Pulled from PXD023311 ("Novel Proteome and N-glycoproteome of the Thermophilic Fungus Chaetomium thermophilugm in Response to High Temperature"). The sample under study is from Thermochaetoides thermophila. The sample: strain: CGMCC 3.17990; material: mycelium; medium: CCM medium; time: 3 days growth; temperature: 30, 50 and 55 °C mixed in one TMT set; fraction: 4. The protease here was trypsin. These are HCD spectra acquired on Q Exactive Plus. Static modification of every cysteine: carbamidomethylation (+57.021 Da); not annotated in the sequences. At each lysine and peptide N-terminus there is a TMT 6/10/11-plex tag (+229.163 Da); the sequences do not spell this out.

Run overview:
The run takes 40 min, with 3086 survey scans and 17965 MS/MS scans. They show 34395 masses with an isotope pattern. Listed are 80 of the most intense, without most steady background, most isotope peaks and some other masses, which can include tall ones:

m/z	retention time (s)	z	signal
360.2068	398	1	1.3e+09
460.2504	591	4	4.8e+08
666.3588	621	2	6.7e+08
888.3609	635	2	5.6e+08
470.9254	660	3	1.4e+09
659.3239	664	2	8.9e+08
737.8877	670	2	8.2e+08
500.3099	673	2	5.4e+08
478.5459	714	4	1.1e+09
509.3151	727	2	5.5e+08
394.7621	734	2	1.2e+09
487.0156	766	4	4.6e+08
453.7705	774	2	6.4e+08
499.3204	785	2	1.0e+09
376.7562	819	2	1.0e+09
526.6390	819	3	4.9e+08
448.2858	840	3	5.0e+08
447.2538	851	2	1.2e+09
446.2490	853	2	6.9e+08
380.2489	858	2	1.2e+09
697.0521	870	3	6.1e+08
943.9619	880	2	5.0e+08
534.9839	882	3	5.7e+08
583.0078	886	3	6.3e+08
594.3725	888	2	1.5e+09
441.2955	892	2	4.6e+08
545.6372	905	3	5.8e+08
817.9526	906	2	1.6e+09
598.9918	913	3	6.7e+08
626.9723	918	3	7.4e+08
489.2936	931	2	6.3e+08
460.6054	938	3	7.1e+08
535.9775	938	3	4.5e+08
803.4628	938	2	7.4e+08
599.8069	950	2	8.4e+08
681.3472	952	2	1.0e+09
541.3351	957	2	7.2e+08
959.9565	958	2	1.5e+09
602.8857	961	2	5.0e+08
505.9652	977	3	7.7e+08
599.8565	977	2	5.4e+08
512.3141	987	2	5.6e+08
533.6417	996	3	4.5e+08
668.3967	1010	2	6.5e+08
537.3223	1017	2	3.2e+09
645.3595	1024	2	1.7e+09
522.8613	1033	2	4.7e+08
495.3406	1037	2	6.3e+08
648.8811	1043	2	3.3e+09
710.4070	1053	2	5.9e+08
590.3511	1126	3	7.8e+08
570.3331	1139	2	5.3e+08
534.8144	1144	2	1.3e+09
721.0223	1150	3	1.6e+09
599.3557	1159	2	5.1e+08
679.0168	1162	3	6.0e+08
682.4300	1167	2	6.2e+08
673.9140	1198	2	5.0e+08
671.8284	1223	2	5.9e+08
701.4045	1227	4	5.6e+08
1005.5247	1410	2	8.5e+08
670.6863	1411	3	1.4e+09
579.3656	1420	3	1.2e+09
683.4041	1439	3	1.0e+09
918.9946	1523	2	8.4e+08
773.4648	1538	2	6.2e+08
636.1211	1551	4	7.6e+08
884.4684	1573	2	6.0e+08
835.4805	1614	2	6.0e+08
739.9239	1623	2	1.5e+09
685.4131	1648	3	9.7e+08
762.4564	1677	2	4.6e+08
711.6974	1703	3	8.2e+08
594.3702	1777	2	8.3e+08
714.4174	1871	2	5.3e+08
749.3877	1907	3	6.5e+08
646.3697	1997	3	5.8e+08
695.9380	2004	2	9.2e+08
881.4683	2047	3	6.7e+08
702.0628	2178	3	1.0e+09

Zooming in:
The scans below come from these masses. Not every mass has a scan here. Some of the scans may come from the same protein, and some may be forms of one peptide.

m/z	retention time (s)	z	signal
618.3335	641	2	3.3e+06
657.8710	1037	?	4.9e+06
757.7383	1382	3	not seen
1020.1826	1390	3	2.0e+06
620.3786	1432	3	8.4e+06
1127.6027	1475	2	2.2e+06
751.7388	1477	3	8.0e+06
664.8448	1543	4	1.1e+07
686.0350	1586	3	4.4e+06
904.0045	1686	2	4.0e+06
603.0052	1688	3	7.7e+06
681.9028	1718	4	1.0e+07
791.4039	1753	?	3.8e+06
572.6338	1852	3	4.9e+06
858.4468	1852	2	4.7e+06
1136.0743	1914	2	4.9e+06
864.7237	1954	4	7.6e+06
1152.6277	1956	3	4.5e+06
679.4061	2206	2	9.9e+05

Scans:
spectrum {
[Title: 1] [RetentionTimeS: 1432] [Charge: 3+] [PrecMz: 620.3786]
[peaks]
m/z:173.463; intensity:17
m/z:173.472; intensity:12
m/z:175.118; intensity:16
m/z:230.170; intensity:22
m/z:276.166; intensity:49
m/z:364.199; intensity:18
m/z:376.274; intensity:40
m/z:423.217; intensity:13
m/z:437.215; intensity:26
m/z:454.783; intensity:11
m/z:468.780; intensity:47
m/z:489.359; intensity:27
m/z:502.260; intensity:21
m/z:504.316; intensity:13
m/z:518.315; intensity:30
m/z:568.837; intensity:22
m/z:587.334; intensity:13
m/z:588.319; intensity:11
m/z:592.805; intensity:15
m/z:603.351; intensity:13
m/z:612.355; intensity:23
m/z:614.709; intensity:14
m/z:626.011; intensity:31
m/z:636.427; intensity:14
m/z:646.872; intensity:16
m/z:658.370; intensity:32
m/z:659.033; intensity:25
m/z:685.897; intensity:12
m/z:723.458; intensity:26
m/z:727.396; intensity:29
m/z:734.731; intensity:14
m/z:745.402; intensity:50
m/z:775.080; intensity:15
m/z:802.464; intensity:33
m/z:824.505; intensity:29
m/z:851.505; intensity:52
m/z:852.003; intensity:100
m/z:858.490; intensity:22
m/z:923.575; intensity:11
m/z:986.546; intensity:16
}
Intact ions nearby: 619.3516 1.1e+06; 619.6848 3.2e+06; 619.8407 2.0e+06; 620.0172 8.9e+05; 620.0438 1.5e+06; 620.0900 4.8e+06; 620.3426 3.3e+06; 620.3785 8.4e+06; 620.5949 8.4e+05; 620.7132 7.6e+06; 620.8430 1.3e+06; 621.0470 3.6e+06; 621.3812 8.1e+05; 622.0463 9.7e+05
ID: KGYEVTSFLK 99%
Ions assigned: cleaved tag (230.170) | y1 (376.274) | b4++ (468.780) | y2 (489.359) | b5++ (518.315) | b6++ (568.837) | b7-H2O++ (603.351) | b7++ (612.355) | prec-NH3+++ (614.709) | y3 (636.427) | y4 (723.458) | y5 (824.505) | y6 (923.575)

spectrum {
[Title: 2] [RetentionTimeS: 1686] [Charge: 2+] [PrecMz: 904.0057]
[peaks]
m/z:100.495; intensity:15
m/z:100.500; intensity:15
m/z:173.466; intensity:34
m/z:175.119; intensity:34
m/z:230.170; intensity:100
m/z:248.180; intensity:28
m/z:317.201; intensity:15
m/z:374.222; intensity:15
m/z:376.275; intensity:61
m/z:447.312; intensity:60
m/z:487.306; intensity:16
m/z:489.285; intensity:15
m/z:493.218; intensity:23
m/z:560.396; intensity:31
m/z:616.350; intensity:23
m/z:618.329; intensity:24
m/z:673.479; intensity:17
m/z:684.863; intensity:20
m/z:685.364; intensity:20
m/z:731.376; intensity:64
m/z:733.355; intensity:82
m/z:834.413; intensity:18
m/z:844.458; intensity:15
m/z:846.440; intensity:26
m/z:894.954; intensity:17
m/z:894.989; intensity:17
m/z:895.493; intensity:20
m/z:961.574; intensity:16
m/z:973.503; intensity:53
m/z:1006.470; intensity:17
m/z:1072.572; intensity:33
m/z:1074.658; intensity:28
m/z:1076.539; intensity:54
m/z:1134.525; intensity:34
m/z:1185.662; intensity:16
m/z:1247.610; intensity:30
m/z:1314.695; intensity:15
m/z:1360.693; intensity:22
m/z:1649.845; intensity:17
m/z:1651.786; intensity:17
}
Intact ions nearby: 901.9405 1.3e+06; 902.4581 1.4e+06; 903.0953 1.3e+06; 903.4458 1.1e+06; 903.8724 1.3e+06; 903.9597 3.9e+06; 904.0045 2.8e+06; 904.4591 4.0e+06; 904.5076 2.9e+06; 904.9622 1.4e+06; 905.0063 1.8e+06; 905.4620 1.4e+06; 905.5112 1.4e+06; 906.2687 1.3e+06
ID: STAEDLCQLIAK 99%
Ions assigned: cleaved tag (230.170) | b1 (317.201) | y1 (376.275) | y2 (447.312) | b3 (489.285) | y3 (560.396) | b4 (618.329) | y4 (673.479) | b5 (733.355) | b6 (846.440) | prec-H2O++ (894.989) | prec-NH3++ (895.493) | y6 (961.574) | b7 (1006.470) | y7 (1074.658) | b8 (1134.525) | b9 (1247.610) | b10 (1360.693)

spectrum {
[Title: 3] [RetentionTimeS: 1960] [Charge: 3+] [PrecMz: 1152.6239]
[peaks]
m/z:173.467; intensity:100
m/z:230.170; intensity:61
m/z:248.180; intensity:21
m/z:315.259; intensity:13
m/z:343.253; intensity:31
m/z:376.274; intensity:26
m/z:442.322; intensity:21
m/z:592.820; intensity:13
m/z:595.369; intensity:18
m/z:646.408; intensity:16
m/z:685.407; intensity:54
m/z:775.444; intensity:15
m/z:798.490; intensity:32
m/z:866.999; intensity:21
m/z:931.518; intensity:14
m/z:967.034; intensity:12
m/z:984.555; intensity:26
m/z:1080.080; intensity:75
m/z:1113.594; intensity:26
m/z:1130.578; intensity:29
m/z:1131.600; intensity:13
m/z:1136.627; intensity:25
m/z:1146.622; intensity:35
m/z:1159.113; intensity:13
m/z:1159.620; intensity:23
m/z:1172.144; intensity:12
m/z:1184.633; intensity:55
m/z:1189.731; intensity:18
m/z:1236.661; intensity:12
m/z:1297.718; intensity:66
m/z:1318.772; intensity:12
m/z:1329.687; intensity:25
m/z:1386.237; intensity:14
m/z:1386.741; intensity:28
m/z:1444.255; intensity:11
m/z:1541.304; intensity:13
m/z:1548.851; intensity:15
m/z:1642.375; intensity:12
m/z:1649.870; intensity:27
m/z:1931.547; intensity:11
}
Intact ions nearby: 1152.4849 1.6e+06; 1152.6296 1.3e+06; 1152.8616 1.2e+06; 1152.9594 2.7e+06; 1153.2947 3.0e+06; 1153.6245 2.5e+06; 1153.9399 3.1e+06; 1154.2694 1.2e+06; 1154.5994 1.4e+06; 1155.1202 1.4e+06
ID: IVQDLGEEALPEAEALTEEGKEAQAK 99%
Ions assigned: cleaved tag (230.170) | a1 (315.259) | b1 (343.253) | y1 (376.274) | b2 (442.322) | y7++ (595.369) | y4 (646.408) | b4 (685.407) | y5 (775.444) | b5 (798.490) | y12++ (866.999) | y13++ (931.518) | y14++ (967.034) | b7 (984.555) | y16++ (1080.080) | b8 (1113.594) | y17++ (1136.627) | prec-H2O+++ (1146.622) | y18++ (1172.144) | b9 (1184.633) | y7 (1189.731) | y19++ (1236.661) | b10 (1297.718) | y8 (1318.772) | y21++ (1329.687) | y22++ (1386.237) | y22++ 13C (1386.741) | y10 (1548.851)

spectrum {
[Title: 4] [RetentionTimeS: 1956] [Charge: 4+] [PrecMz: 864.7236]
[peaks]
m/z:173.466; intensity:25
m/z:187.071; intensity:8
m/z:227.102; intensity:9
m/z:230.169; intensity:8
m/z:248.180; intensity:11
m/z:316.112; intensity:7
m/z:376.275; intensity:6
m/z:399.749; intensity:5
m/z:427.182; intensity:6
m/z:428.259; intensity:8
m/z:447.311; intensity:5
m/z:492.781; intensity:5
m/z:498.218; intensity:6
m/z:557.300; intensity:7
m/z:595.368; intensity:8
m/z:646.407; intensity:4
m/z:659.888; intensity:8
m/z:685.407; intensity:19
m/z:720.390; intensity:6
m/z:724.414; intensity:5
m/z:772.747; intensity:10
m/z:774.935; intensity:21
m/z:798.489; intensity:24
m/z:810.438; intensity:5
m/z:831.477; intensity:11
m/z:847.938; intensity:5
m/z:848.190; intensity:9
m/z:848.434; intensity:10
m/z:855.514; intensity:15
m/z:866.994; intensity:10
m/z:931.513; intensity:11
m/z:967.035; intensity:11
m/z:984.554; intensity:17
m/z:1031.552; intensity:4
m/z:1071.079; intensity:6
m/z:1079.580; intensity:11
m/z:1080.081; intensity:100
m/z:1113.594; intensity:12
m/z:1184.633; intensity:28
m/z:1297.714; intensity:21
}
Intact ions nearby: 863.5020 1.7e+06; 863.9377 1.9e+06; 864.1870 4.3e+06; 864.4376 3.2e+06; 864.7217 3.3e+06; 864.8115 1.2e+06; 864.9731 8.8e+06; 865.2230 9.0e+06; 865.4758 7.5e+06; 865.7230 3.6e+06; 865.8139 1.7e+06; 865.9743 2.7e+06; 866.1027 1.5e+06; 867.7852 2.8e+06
Same neutral mass as scan 3, at another charge and at about the same time. Recurring here: that scan's b10, y1, y4, y7++, y12++, y13++, y14++ and y16++.
ID: IVQDLGEEALPEAEALTEEGKEAQAK 99%
Ions assigned: int GE (187.071) | int PE (227.102) | cleaved tag (230.169) | int GEE (316.112) | y1 (376.275) | int PEAE (427.182) | y2 (447.311) | int PEAEA (498.218) | y7++ (595.368) | y4 (646.407) | y8++ (659.888) | b4 (685.407) | y16+++ (720.390) | y9++ (724.414) | y10++ (774.935) | b5 (798.489) | y11++ (831.477) | b6 (855.514) | y12++ (866.994) | y13++ (931.513) | y14++ (967.035) | b7 (984.554) | y15++ (1031.552) | y16-H2O++ (1071.079) | y16++ (1080.081) | b8 (1113.594) | b9 (1184.633) | b10 (1297.714)

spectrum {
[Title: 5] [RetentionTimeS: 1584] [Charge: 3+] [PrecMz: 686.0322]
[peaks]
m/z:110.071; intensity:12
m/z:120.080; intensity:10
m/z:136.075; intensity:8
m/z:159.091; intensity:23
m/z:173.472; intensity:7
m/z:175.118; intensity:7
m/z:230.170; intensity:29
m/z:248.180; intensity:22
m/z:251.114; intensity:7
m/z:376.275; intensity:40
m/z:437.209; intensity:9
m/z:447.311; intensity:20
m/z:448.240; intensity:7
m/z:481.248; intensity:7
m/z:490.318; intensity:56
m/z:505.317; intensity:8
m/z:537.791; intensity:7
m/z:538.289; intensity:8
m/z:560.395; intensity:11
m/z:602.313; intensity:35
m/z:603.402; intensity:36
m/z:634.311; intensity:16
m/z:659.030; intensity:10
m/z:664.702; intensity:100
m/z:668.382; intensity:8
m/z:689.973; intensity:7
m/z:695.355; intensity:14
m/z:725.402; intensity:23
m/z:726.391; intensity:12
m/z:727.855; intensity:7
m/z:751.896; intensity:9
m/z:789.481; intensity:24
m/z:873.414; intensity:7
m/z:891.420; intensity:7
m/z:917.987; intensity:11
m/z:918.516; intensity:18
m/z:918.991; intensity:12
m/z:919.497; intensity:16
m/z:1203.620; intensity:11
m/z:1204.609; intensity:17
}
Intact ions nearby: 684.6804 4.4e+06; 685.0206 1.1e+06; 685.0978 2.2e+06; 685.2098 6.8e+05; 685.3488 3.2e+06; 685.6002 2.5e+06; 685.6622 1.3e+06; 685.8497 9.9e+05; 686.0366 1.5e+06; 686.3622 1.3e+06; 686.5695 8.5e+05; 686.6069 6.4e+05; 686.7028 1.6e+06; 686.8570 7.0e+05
ID: M(+15.99)RYEEAIEWLNK 75%
Ions assigned: imm. Y (136.075) | imm. W (159.091) | cleaved tag (230.170) | y1 (376.275) | y2 (490.318) | y3 (603.402) | b8++ (634.311) | prec-CH4SO+++ (664.702) | y4 (789.481) | y5 (918.516) | b8-CH4SO (1203.620)

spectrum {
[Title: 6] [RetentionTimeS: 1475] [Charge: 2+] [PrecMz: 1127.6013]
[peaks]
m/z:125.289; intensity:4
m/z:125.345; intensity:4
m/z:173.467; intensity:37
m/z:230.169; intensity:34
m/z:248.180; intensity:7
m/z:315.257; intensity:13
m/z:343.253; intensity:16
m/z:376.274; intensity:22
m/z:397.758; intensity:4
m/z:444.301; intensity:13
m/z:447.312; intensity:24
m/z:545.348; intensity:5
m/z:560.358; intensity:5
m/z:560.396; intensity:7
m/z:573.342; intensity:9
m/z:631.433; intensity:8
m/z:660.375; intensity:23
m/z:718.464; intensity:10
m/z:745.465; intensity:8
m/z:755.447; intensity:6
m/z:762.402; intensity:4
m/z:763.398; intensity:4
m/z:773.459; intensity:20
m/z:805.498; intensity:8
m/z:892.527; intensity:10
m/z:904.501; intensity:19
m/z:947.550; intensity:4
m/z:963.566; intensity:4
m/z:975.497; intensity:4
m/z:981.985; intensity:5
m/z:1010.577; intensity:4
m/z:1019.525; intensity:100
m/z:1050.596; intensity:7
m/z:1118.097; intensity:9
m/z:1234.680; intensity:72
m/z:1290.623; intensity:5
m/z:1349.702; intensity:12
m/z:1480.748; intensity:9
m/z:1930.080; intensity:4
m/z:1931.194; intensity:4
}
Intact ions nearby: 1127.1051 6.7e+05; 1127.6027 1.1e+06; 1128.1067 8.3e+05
ID: ITESIMDPSSASSSAIAK selected as M+1 99%
Ions assigned: cleaved tag (230.169) | a1 (315.257) | b1 (343.253) | y1 (376.274) | b2 (444.301) | y2 (447.312) | a3 (545.348) | y3 (560.396) | b3 (573.342) | y4 (631.433) | b4 (660.375) | y5 (718.464) | a5 (745.465) | b5-H2O (755.447) | b5 (773.459) | y6 (805.498) | y7 (892.527) | b6 (904.501) | y8 (963.566) | b7 (1019.525) | y9 (1050.596) | prec-H2O++ (1118.097) | y11 (1234.680) | y12 (1349.702) | y13 (1480.748)

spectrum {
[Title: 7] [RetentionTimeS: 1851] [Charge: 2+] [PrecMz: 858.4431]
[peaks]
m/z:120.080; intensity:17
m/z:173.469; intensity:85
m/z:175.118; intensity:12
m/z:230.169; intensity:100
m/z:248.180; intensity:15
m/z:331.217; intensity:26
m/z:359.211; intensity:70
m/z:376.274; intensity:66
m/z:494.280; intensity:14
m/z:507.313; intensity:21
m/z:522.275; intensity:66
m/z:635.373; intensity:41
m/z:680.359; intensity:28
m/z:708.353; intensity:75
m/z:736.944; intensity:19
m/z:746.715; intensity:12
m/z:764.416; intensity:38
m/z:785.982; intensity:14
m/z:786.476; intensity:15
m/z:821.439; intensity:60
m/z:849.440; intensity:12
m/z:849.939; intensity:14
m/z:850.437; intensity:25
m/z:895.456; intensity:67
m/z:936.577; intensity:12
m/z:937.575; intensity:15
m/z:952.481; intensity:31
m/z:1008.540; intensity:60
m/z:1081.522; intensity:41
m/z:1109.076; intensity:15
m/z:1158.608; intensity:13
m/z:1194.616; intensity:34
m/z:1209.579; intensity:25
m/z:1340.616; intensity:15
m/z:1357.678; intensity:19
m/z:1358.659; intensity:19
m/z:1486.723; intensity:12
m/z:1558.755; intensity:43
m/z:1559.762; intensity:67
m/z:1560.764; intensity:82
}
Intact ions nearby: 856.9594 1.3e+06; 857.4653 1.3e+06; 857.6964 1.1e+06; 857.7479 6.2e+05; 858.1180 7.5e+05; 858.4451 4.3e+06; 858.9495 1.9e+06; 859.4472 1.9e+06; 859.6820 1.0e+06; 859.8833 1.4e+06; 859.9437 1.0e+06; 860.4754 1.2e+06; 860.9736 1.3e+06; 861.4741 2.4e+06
ID: EYWLMEQMK 99%
Ions assigned: cleaved tag (230.169) | a1 (331.217) | b1 (359.211) | y1 (376.274) | a2 (494.280) | y2 (507.313) | b2 (522.275) | y3 (635.373) | a3 (680.359) | b3 (708.353) | y4 (764.416) | b4 (821.439) | prec-H2O++ (849.440) | prec-NH3++ (849.939) | prec-NH3++ 13C (850.437) | y5 (895.456) | b5 (952.481) | y6 (1008.540) | b6 (1081.522) | y7 (1194.616) | b7 (1209.579) | b8 (1340.616) | y8 (1357.678)

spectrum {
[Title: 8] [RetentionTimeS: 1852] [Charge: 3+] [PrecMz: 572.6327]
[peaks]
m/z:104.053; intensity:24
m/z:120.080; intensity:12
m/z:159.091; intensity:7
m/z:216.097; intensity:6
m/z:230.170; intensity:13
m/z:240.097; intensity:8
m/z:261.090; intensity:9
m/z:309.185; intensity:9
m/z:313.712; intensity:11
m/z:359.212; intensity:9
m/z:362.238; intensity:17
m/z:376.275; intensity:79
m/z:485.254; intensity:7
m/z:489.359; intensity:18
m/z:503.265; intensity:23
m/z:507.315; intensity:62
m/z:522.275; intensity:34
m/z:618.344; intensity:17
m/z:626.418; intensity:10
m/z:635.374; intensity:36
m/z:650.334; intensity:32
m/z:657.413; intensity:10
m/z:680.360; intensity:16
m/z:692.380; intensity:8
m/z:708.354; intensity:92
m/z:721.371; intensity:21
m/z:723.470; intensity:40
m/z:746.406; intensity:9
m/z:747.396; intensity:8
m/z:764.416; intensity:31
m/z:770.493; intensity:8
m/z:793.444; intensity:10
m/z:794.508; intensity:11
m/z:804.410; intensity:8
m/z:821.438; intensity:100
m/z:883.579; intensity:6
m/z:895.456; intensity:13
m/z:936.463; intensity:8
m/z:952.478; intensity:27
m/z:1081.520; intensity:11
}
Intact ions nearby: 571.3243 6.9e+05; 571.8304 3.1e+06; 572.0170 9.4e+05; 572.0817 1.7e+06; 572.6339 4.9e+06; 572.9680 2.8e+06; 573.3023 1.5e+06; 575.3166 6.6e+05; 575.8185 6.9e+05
The same neutral mass as scan 7, in a different charge state and at about the same time. The peaks in common include scan 7's b4, b5, b6, y1, y2, y3, y4 and y5.
ID: EYWLMEQMK 99%
Ions assigned: imm. M (104.053) | imm. W (159.091) | cleaved tag (230.170) | int ME (261.090) | b1 (359.212) | y1 (376.275) | y2 (507.315) | b2 (522.275) | y3-NH3 (618.344) | y3 (635.374) | a3 (680.360) | b3 (708.354) | y4-H2O (746.406) | y4-NH3 (747.396) | y4 (764.416) | a4 (793.444) | b4 (821.438) | y5 (895.456) | b5 (952.478) | b6 (1081.520)
Probable second peptide in the scan: DASFATNLNTLLAPHIK (4+), giving y2 (489.359) | b3 (503.265) | y3 (626.418) | b4 (650.334) | b5 (721.371) | y4 (723.470) | y5 (794.508) | b7 (936.463)

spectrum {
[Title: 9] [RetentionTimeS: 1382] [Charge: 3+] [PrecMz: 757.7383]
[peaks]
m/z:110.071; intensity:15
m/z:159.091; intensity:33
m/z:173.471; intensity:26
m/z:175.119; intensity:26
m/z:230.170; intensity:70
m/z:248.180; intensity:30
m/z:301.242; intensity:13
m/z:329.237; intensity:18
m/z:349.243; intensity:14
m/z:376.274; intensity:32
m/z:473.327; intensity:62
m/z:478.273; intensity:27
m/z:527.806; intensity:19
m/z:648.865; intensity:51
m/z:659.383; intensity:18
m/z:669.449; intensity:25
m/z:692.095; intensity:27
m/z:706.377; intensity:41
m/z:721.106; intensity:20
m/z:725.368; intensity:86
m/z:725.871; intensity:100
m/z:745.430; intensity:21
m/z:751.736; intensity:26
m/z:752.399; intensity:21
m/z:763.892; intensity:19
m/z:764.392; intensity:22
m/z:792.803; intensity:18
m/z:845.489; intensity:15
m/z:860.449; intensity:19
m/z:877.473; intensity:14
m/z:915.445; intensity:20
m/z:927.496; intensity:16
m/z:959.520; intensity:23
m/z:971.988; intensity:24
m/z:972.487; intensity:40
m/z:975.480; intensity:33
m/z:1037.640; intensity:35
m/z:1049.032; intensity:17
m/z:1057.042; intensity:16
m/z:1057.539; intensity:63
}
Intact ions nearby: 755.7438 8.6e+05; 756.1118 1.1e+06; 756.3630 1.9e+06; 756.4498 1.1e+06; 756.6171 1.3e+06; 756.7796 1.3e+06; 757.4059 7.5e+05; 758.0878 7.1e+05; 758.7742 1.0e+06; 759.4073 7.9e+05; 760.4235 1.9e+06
ID: VLSTDN(+0.98)DKVSYATWGR 85%
Ions assigned: imm. W (159.091) | y1 (175.119) | cleaved tag (230.170) | a1 (301.242) | b1 (329.237) | y9++ (648.865) | y10++ (706.377) | b5 (745.430) | prec-H2O+++ (751.736) | y11++ (763.892) | y11++ 13C (764.392) | b6 (860.449) | y14++ (915.445) | b13++ (927.496) | y15++ (971.988) | y15++ 13C (972.487) | b7 (975.480)

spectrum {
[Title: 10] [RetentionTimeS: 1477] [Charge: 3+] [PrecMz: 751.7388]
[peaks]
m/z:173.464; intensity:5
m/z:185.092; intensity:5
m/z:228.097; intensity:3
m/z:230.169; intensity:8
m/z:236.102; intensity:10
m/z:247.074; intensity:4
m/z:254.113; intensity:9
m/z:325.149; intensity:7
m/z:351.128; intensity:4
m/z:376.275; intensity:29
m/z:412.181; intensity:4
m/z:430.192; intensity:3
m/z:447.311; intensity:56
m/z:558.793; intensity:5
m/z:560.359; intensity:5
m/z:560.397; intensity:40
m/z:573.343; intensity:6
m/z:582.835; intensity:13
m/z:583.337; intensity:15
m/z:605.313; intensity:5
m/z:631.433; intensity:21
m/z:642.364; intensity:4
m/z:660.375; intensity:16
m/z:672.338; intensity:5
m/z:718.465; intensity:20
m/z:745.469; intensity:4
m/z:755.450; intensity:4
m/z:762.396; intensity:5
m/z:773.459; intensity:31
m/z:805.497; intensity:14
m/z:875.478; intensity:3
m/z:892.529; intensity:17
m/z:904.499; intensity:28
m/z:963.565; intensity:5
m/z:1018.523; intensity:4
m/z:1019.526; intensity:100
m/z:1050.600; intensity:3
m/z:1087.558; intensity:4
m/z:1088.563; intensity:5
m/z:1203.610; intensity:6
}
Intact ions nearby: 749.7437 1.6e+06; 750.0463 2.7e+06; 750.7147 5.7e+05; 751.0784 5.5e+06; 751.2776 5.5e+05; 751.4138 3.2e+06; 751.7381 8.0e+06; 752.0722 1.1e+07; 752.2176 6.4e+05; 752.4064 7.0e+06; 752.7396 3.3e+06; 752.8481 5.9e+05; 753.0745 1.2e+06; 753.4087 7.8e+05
ID: ITESIMDPSSASSSAIAK 99%
Ions assigned: int PS (185.092) | cleaved tag (230.169) | int MD (247.074) | y1 (376.275) | int PSSAS (430.192) | y2 (447.311) | y3 (560.397) | b3 (573.343) | y4 (631.433) | b4-H2O (642.364) | b4 (660.375) | y5 (718.465) | a5 (745.469) | b5-H2O (755.450) | b5 (773.459) | y6 (805.497) | y7 (892.529) | b6 (904.499) | y8 (963.565) | b7 (1019.526) | y9 (1050.600) | b9 (1203.610)

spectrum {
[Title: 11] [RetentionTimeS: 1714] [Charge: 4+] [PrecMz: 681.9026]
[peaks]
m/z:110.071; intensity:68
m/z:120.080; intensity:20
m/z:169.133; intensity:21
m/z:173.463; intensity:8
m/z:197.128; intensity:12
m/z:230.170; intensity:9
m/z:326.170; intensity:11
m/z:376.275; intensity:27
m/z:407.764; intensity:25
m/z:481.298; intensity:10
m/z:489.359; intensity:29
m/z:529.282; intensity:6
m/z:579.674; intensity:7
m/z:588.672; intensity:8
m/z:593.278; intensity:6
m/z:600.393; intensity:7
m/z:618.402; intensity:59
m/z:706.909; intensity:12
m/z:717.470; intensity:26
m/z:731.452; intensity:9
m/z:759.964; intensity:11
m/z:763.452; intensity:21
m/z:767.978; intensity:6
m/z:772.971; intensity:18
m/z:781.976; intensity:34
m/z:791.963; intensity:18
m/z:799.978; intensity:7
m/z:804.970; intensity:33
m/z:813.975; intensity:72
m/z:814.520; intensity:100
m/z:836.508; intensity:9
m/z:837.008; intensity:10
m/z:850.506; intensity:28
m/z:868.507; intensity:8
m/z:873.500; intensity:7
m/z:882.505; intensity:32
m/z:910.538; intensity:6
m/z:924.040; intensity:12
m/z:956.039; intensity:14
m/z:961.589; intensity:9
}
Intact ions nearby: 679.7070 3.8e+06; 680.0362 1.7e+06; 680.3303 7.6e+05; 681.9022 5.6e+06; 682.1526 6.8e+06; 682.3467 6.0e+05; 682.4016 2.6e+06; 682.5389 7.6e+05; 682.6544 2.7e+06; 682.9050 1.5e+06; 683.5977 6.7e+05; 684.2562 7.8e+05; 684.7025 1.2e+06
ID: M(+15.99)TDIINRPILLTHFPVEIK 99%
Ions assigned: imm. H (110.071) | imm. F (120.080) | int PV-CO (169.133) | int PV (197.128) | cleaved tag (230.170) | int PVE (326.170) | y1 (376.275) | y5++ (407.764) | y6++ (481.298) | y2 (489.359) | b3-CH4SO (529.282) | b13+++ (588.672) | b3 (593.278) | y3-H2O (600.393) | y3 (618.402) | b10++ (706.909) | y4 (717.470) | b11++ (763.452) | b12-H2O++ (804.970) | b12++ (813.975) | y5 (814.520) | b13-H2O++ (873.500) | b13++ (882.505) | b14++ (956.039) | y6 (961.589)

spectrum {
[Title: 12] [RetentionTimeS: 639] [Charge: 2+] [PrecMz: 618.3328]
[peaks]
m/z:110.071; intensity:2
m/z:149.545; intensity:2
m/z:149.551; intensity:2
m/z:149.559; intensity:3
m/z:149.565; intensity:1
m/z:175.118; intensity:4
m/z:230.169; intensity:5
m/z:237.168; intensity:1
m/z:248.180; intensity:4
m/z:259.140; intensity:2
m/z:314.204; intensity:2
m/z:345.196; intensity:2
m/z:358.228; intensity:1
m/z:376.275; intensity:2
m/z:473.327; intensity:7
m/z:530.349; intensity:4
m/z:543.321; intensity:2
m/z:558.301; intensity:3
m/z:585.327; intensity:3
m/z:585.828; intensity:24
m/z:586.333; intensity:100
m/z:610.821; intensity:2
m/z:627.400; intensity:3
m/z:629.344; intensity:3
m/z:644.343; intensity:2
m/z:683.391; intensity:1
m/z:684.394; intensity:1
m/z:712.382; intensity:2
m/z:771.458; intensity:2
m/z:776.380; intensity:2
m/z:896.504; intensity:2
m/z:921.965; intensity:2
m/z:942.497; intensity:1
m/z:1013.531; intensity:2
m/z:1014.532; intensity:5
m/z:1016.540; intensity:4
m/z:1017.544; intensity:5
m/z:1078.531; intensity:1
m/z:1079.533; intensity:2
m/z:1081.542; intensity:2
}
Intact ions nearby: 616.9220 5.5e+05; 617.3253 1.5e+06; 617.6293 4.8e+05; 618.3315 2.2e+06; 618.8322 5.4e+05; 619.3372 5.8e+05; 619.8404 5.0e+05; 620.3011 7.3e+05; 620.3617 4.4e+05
ID: GAAAEM(+15.99)IATR 90%
Ions assigned: y1 (175.118) | cleaved tag (230.169) | y2-NH3 (259.140) | b2 (358.228) | y5-CH4SO (543.321) | prec-CH4SO++ (586.333) | b5 (629.344) | b6-CH4SO (712.382) | b6 (776.380) | b8-CH4SO (896.504) | b8-H2O (942.497)

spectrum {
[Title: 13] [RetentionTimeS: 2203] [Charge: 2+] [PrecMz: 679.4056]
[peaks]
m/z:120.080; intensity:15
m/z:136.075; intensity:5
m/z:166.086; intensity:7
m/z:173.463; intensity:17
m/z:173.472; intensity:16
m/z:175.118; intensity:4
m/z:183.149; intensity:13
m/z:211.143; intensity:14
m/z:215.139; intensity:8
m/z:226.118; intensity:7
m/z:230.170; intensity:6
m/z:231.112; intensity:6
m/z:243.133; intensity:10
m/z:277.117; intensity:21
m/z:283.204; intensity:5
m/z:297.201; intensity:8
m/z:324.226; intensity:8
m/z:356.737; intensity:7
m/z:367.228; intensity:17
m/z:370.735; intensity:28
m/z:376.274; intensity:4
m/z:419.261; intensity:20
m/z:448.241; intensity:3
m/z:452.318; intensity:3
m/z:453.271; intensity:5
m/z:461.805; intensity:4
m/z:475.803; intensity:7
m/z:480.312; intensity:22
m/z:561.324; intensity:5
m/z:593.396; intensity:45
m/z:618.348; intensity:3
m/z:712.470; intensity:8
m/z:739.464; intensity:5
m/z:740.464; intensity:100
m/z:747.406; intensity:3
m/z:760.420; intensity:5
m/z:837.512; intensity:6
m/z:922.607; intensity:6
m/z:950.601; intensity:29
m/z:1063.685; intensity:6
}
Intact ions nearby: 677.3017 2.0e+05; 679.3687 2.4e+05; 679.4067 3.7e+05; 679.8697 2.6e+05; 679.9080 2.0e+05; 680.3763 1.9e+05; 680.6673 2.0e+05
ID: HLLFPLLEF 99%
Ions assigned: imm. F (120.080) | y1 (166.086) | int PL-CO (183.149) | int PL (211.143) | int LE-CO (215.139) | cleaved tag (230.170) | int LE (243.133) | y2-H2O (277.117) | int PLL (324.226) | b1 (367.228) | b4++ (370.735) | b5++ (419.261) | a2 (452.318) | int PLLE (453.271) | b6++ (475.803) | b2 (480.312) | b3 (593.396) | y5 (618.348) | a4 (712.470) | b4 (740.464) | y6-H2O (747.406) | b5 (837.512) | a6 (922.607) | b6 (950.601) | b7 (1063.685)

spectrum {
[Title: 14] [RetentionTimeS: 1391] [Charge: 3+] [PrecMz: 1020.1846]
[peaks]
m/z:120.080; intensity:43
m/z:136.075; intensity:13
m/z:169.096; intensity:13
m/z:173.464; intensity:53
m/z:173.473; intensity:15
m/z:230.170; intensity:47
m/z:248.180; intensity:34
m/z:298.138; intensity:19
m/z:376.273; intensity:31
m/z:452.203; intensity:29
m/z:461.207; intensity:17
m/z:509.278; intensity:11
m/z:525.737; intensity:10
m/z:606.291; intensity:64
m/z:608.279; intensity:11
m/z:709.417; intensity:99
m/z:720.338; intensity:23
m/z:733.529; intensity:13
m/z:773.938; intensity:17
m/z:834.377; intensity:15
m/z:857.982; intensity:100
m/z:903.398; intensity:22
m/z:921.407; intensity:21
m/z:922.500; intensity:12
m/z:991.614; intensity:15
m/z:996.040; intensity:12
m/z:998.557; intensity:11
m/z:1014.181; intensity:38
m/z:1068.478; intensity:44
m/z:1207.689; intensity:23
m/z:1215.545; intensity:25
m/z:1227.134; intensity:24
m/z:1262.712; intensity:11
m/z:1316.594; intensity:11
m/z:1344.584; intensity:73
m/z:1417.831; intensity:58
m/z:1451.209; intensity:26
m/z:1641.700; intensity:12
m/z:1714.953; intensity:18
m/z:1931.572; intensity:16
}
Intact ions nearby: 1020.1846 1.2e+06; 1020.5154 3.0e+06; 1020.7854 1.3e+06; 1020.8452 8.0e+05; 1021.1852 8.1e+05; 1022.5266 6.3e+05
ID: SSSN(+0.98)NNSFFEPAEPLSEEEKK 95%
Ions assigned: imm. F (120.080) | int PA (169.096) | cleaved tag (230.170) | int EPA (298.138) | y1 (376.273) | b4 (606.291) | y8++ (709.417) | b5 (720.338) | y2 (733.529) | y9++ (773.938) | b6 (834.377) | y11++ (857.982) | b7-H2O (903.398) | b7 (921.407) | y12++ (922.500) | y4 (991.614) | y13++ (996.040) | prec-H2O+++ (1014.181) | b8 (1068.478) | y6 (1207.689) | b9 (1215.545) | y17++ (1227.134) | a10 (1316.594) | b10 (1344.584) | y8 (1417.831) | b13 (1641.700) | y11 (1714.953)

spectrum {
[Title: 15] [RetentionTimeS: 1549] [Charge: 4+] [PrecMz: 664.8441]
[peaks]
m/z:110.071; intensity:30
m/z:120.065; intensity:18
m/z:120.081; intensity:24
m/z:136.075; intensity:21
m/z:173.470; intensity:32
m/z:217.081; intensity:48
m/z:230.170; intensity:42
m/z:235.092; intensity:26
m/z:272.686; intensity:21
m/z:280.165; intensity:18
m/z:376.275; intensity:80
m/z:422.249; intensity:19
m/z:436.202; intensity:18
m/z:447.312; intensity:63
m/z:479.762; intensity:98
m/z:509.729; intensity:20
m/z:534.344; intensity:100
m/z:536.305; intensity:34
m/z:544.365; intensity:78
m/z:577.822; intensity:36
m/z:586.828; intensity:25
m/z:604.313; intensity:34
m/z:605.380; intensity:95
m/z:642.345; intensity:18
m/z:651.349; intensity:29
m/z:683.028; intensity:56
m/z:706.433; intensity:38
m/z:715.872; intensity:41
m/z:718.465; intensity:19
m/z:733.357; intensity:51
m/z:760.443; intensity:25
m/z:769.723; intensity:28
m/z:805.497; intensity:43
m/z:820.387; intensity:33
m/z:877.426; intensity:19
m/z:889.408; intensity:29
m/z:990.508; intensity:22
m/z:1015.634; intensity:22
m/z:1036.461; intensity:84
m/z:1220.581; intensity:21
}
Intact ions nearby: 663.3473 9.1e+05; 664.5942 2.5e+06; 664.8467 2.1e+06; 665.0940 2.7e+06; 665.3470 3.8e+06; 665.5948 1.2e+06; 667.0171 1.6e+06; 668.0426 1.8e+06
ID: DQISTFSISQSAGN(+0.98)VMSEPAK 35%; alternatively DQISTFSISQSAGNVMSEPAK selected as M+1 15%; alternatively DQISTFSISQ(+0.98)SAGNVMSEPAK 10%
Ions assigned, assuming the first: imm. F (120.081) | cleaved tag (230.170) | y3++ (272.686) | y1 (376.275) | y2 (447.312) | y3 (544.365) | y5 (760.443) | b7-H2O (990.508)

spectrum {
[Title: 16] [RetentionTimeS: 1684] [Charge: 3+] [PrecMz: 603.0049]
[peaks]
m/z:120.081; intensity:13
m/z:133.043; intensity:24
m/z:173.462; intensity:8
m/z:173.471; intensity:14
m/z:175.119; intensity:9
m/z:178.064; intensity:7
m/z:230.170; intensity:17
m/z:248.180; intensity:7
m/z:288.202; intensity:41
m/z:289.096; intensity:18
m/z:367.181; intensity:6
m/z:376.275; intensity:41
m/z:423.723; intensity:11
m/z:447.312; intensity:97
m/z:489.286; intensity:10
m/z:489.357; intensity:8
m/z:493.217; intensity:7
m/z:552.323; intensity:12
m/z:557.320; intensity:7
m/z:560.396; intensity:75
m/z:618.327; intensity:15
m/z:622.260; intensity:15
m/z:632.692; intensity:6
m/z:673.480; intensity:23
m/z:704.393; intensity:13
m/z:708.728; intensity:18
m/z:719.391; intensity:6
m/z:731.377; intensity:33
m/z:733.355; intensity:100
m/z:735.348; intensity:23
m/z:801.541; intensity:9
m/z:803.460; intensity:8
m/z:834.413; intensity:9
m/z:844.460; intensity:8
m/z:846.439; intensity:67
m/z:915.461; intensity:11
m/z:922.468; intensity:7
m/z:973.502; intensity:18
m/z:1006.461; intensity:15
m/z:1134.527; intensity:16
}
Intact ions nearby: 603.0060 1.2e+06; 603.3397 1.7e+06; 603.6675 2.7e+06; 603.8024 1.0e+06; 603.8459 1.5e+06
The same neutral mass as scan 2, in a different charge state and at about the same time. Shared peaks include that scan's b5, b6, b7, b8, y1, y2, y3 and y4.
ID: STAEDLCQLIAK 99%
Ions assigned: imm. C(cam) (133.043) | cleaved tag (230.170) | int CQ (289.096) | y1 (376.275) | y2 (447.312) | b3 (489.286) | y3 (560.396) | b4 (618.327) | y4 (673.480) | b5 (733.355) | y5 (801.541) | b6 (846.439) | b7 (1006.461) | b8 (1134.527)

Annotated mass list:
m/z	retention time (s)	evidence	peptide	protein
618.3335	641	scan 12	GAAAEM(+15.99)IATR	Uncharacterized protein (G0SE67)
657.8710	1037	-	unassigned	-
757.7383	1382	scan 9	VLSTDN(+0.98)DKVSYATWGR	INT6
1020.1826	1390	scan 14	SSSN(+0.98)NNSFFEPAEPLSEEEKK	PIM1
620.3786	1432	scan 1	KGYEVTSFLK	PIM1
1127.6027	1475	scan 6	ITESIMDPSSASSSAIAK selected as M+1	Uncharacterized protein (G0SE67)
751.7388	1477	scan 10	ITESIMDPSSASSSAIAK	Uncharacterized protein (G0SE67)
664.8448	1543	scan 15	DQISTFSISQSAGN(+0.98)VMSEPAK (only a guess)	PIM1, if the peptide is right
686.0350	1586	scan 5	M(+15.99)RYEEAIEWLNK (uncertain)	asparagine--tRNA ligase (G0SHG6), if the peptide is right
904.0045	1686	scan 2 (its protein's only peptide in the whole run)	STAEDLCQLIAK	NAD-dependent epimerase/dehydratase domain-containing protein (G0RZQ3) (rests on one peptide)
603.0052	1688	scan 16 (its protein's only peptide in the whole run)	STAEDLCQLIAK	NAD-dependent epimerase/dehydratase domain-containing protein (G0RZQ3) (rests on one peptide)
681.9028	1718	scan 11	M(+15.99)TDIINRPILLTHFPVEIK	asparagine--tRNA ligase (G0SHG6)
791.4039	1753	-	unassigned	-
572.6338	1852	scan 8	EYWLMEQMK	PIM1
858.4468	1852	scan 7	EYWLMEQMK	PIM1
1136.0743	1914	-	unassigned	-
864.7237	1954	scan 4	IVQDLGEEALPEAEALTEEGKEAQAK	PIM1
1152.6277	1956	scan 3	IVQDLGEEALPEAEALTEEGKEAQAK	PIM1
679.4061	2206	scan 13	HLLFPLLEF	INT6

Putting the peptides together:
- Scans 1, 3, 4, 7, 8 and 14: 4 peptides of Lon protease homolog, mitochondrial (PIM1, G0S8D7, Chaetomium thermophilum). These scans cover residues 74-94, 337-346, 476-484 and 810-835 of its 1143 residues. Scan 15 may belong here too.
- Scans 6, 10 and 12: 2 peptides of Uncharacterized protein (CTHT_0062650, G0SE67, Chaetomium thermophilum). These scans cover residues 224-233 and 576-593 of its 716 residues.
- Scans 9 and 13: 2 peptides of Eukaryotic translation initiation factor 3 subunit E (INT6, G0S383, Chaetomium thermophilum). These scans cover residues 28-36 and 176-191 of its 446 residues.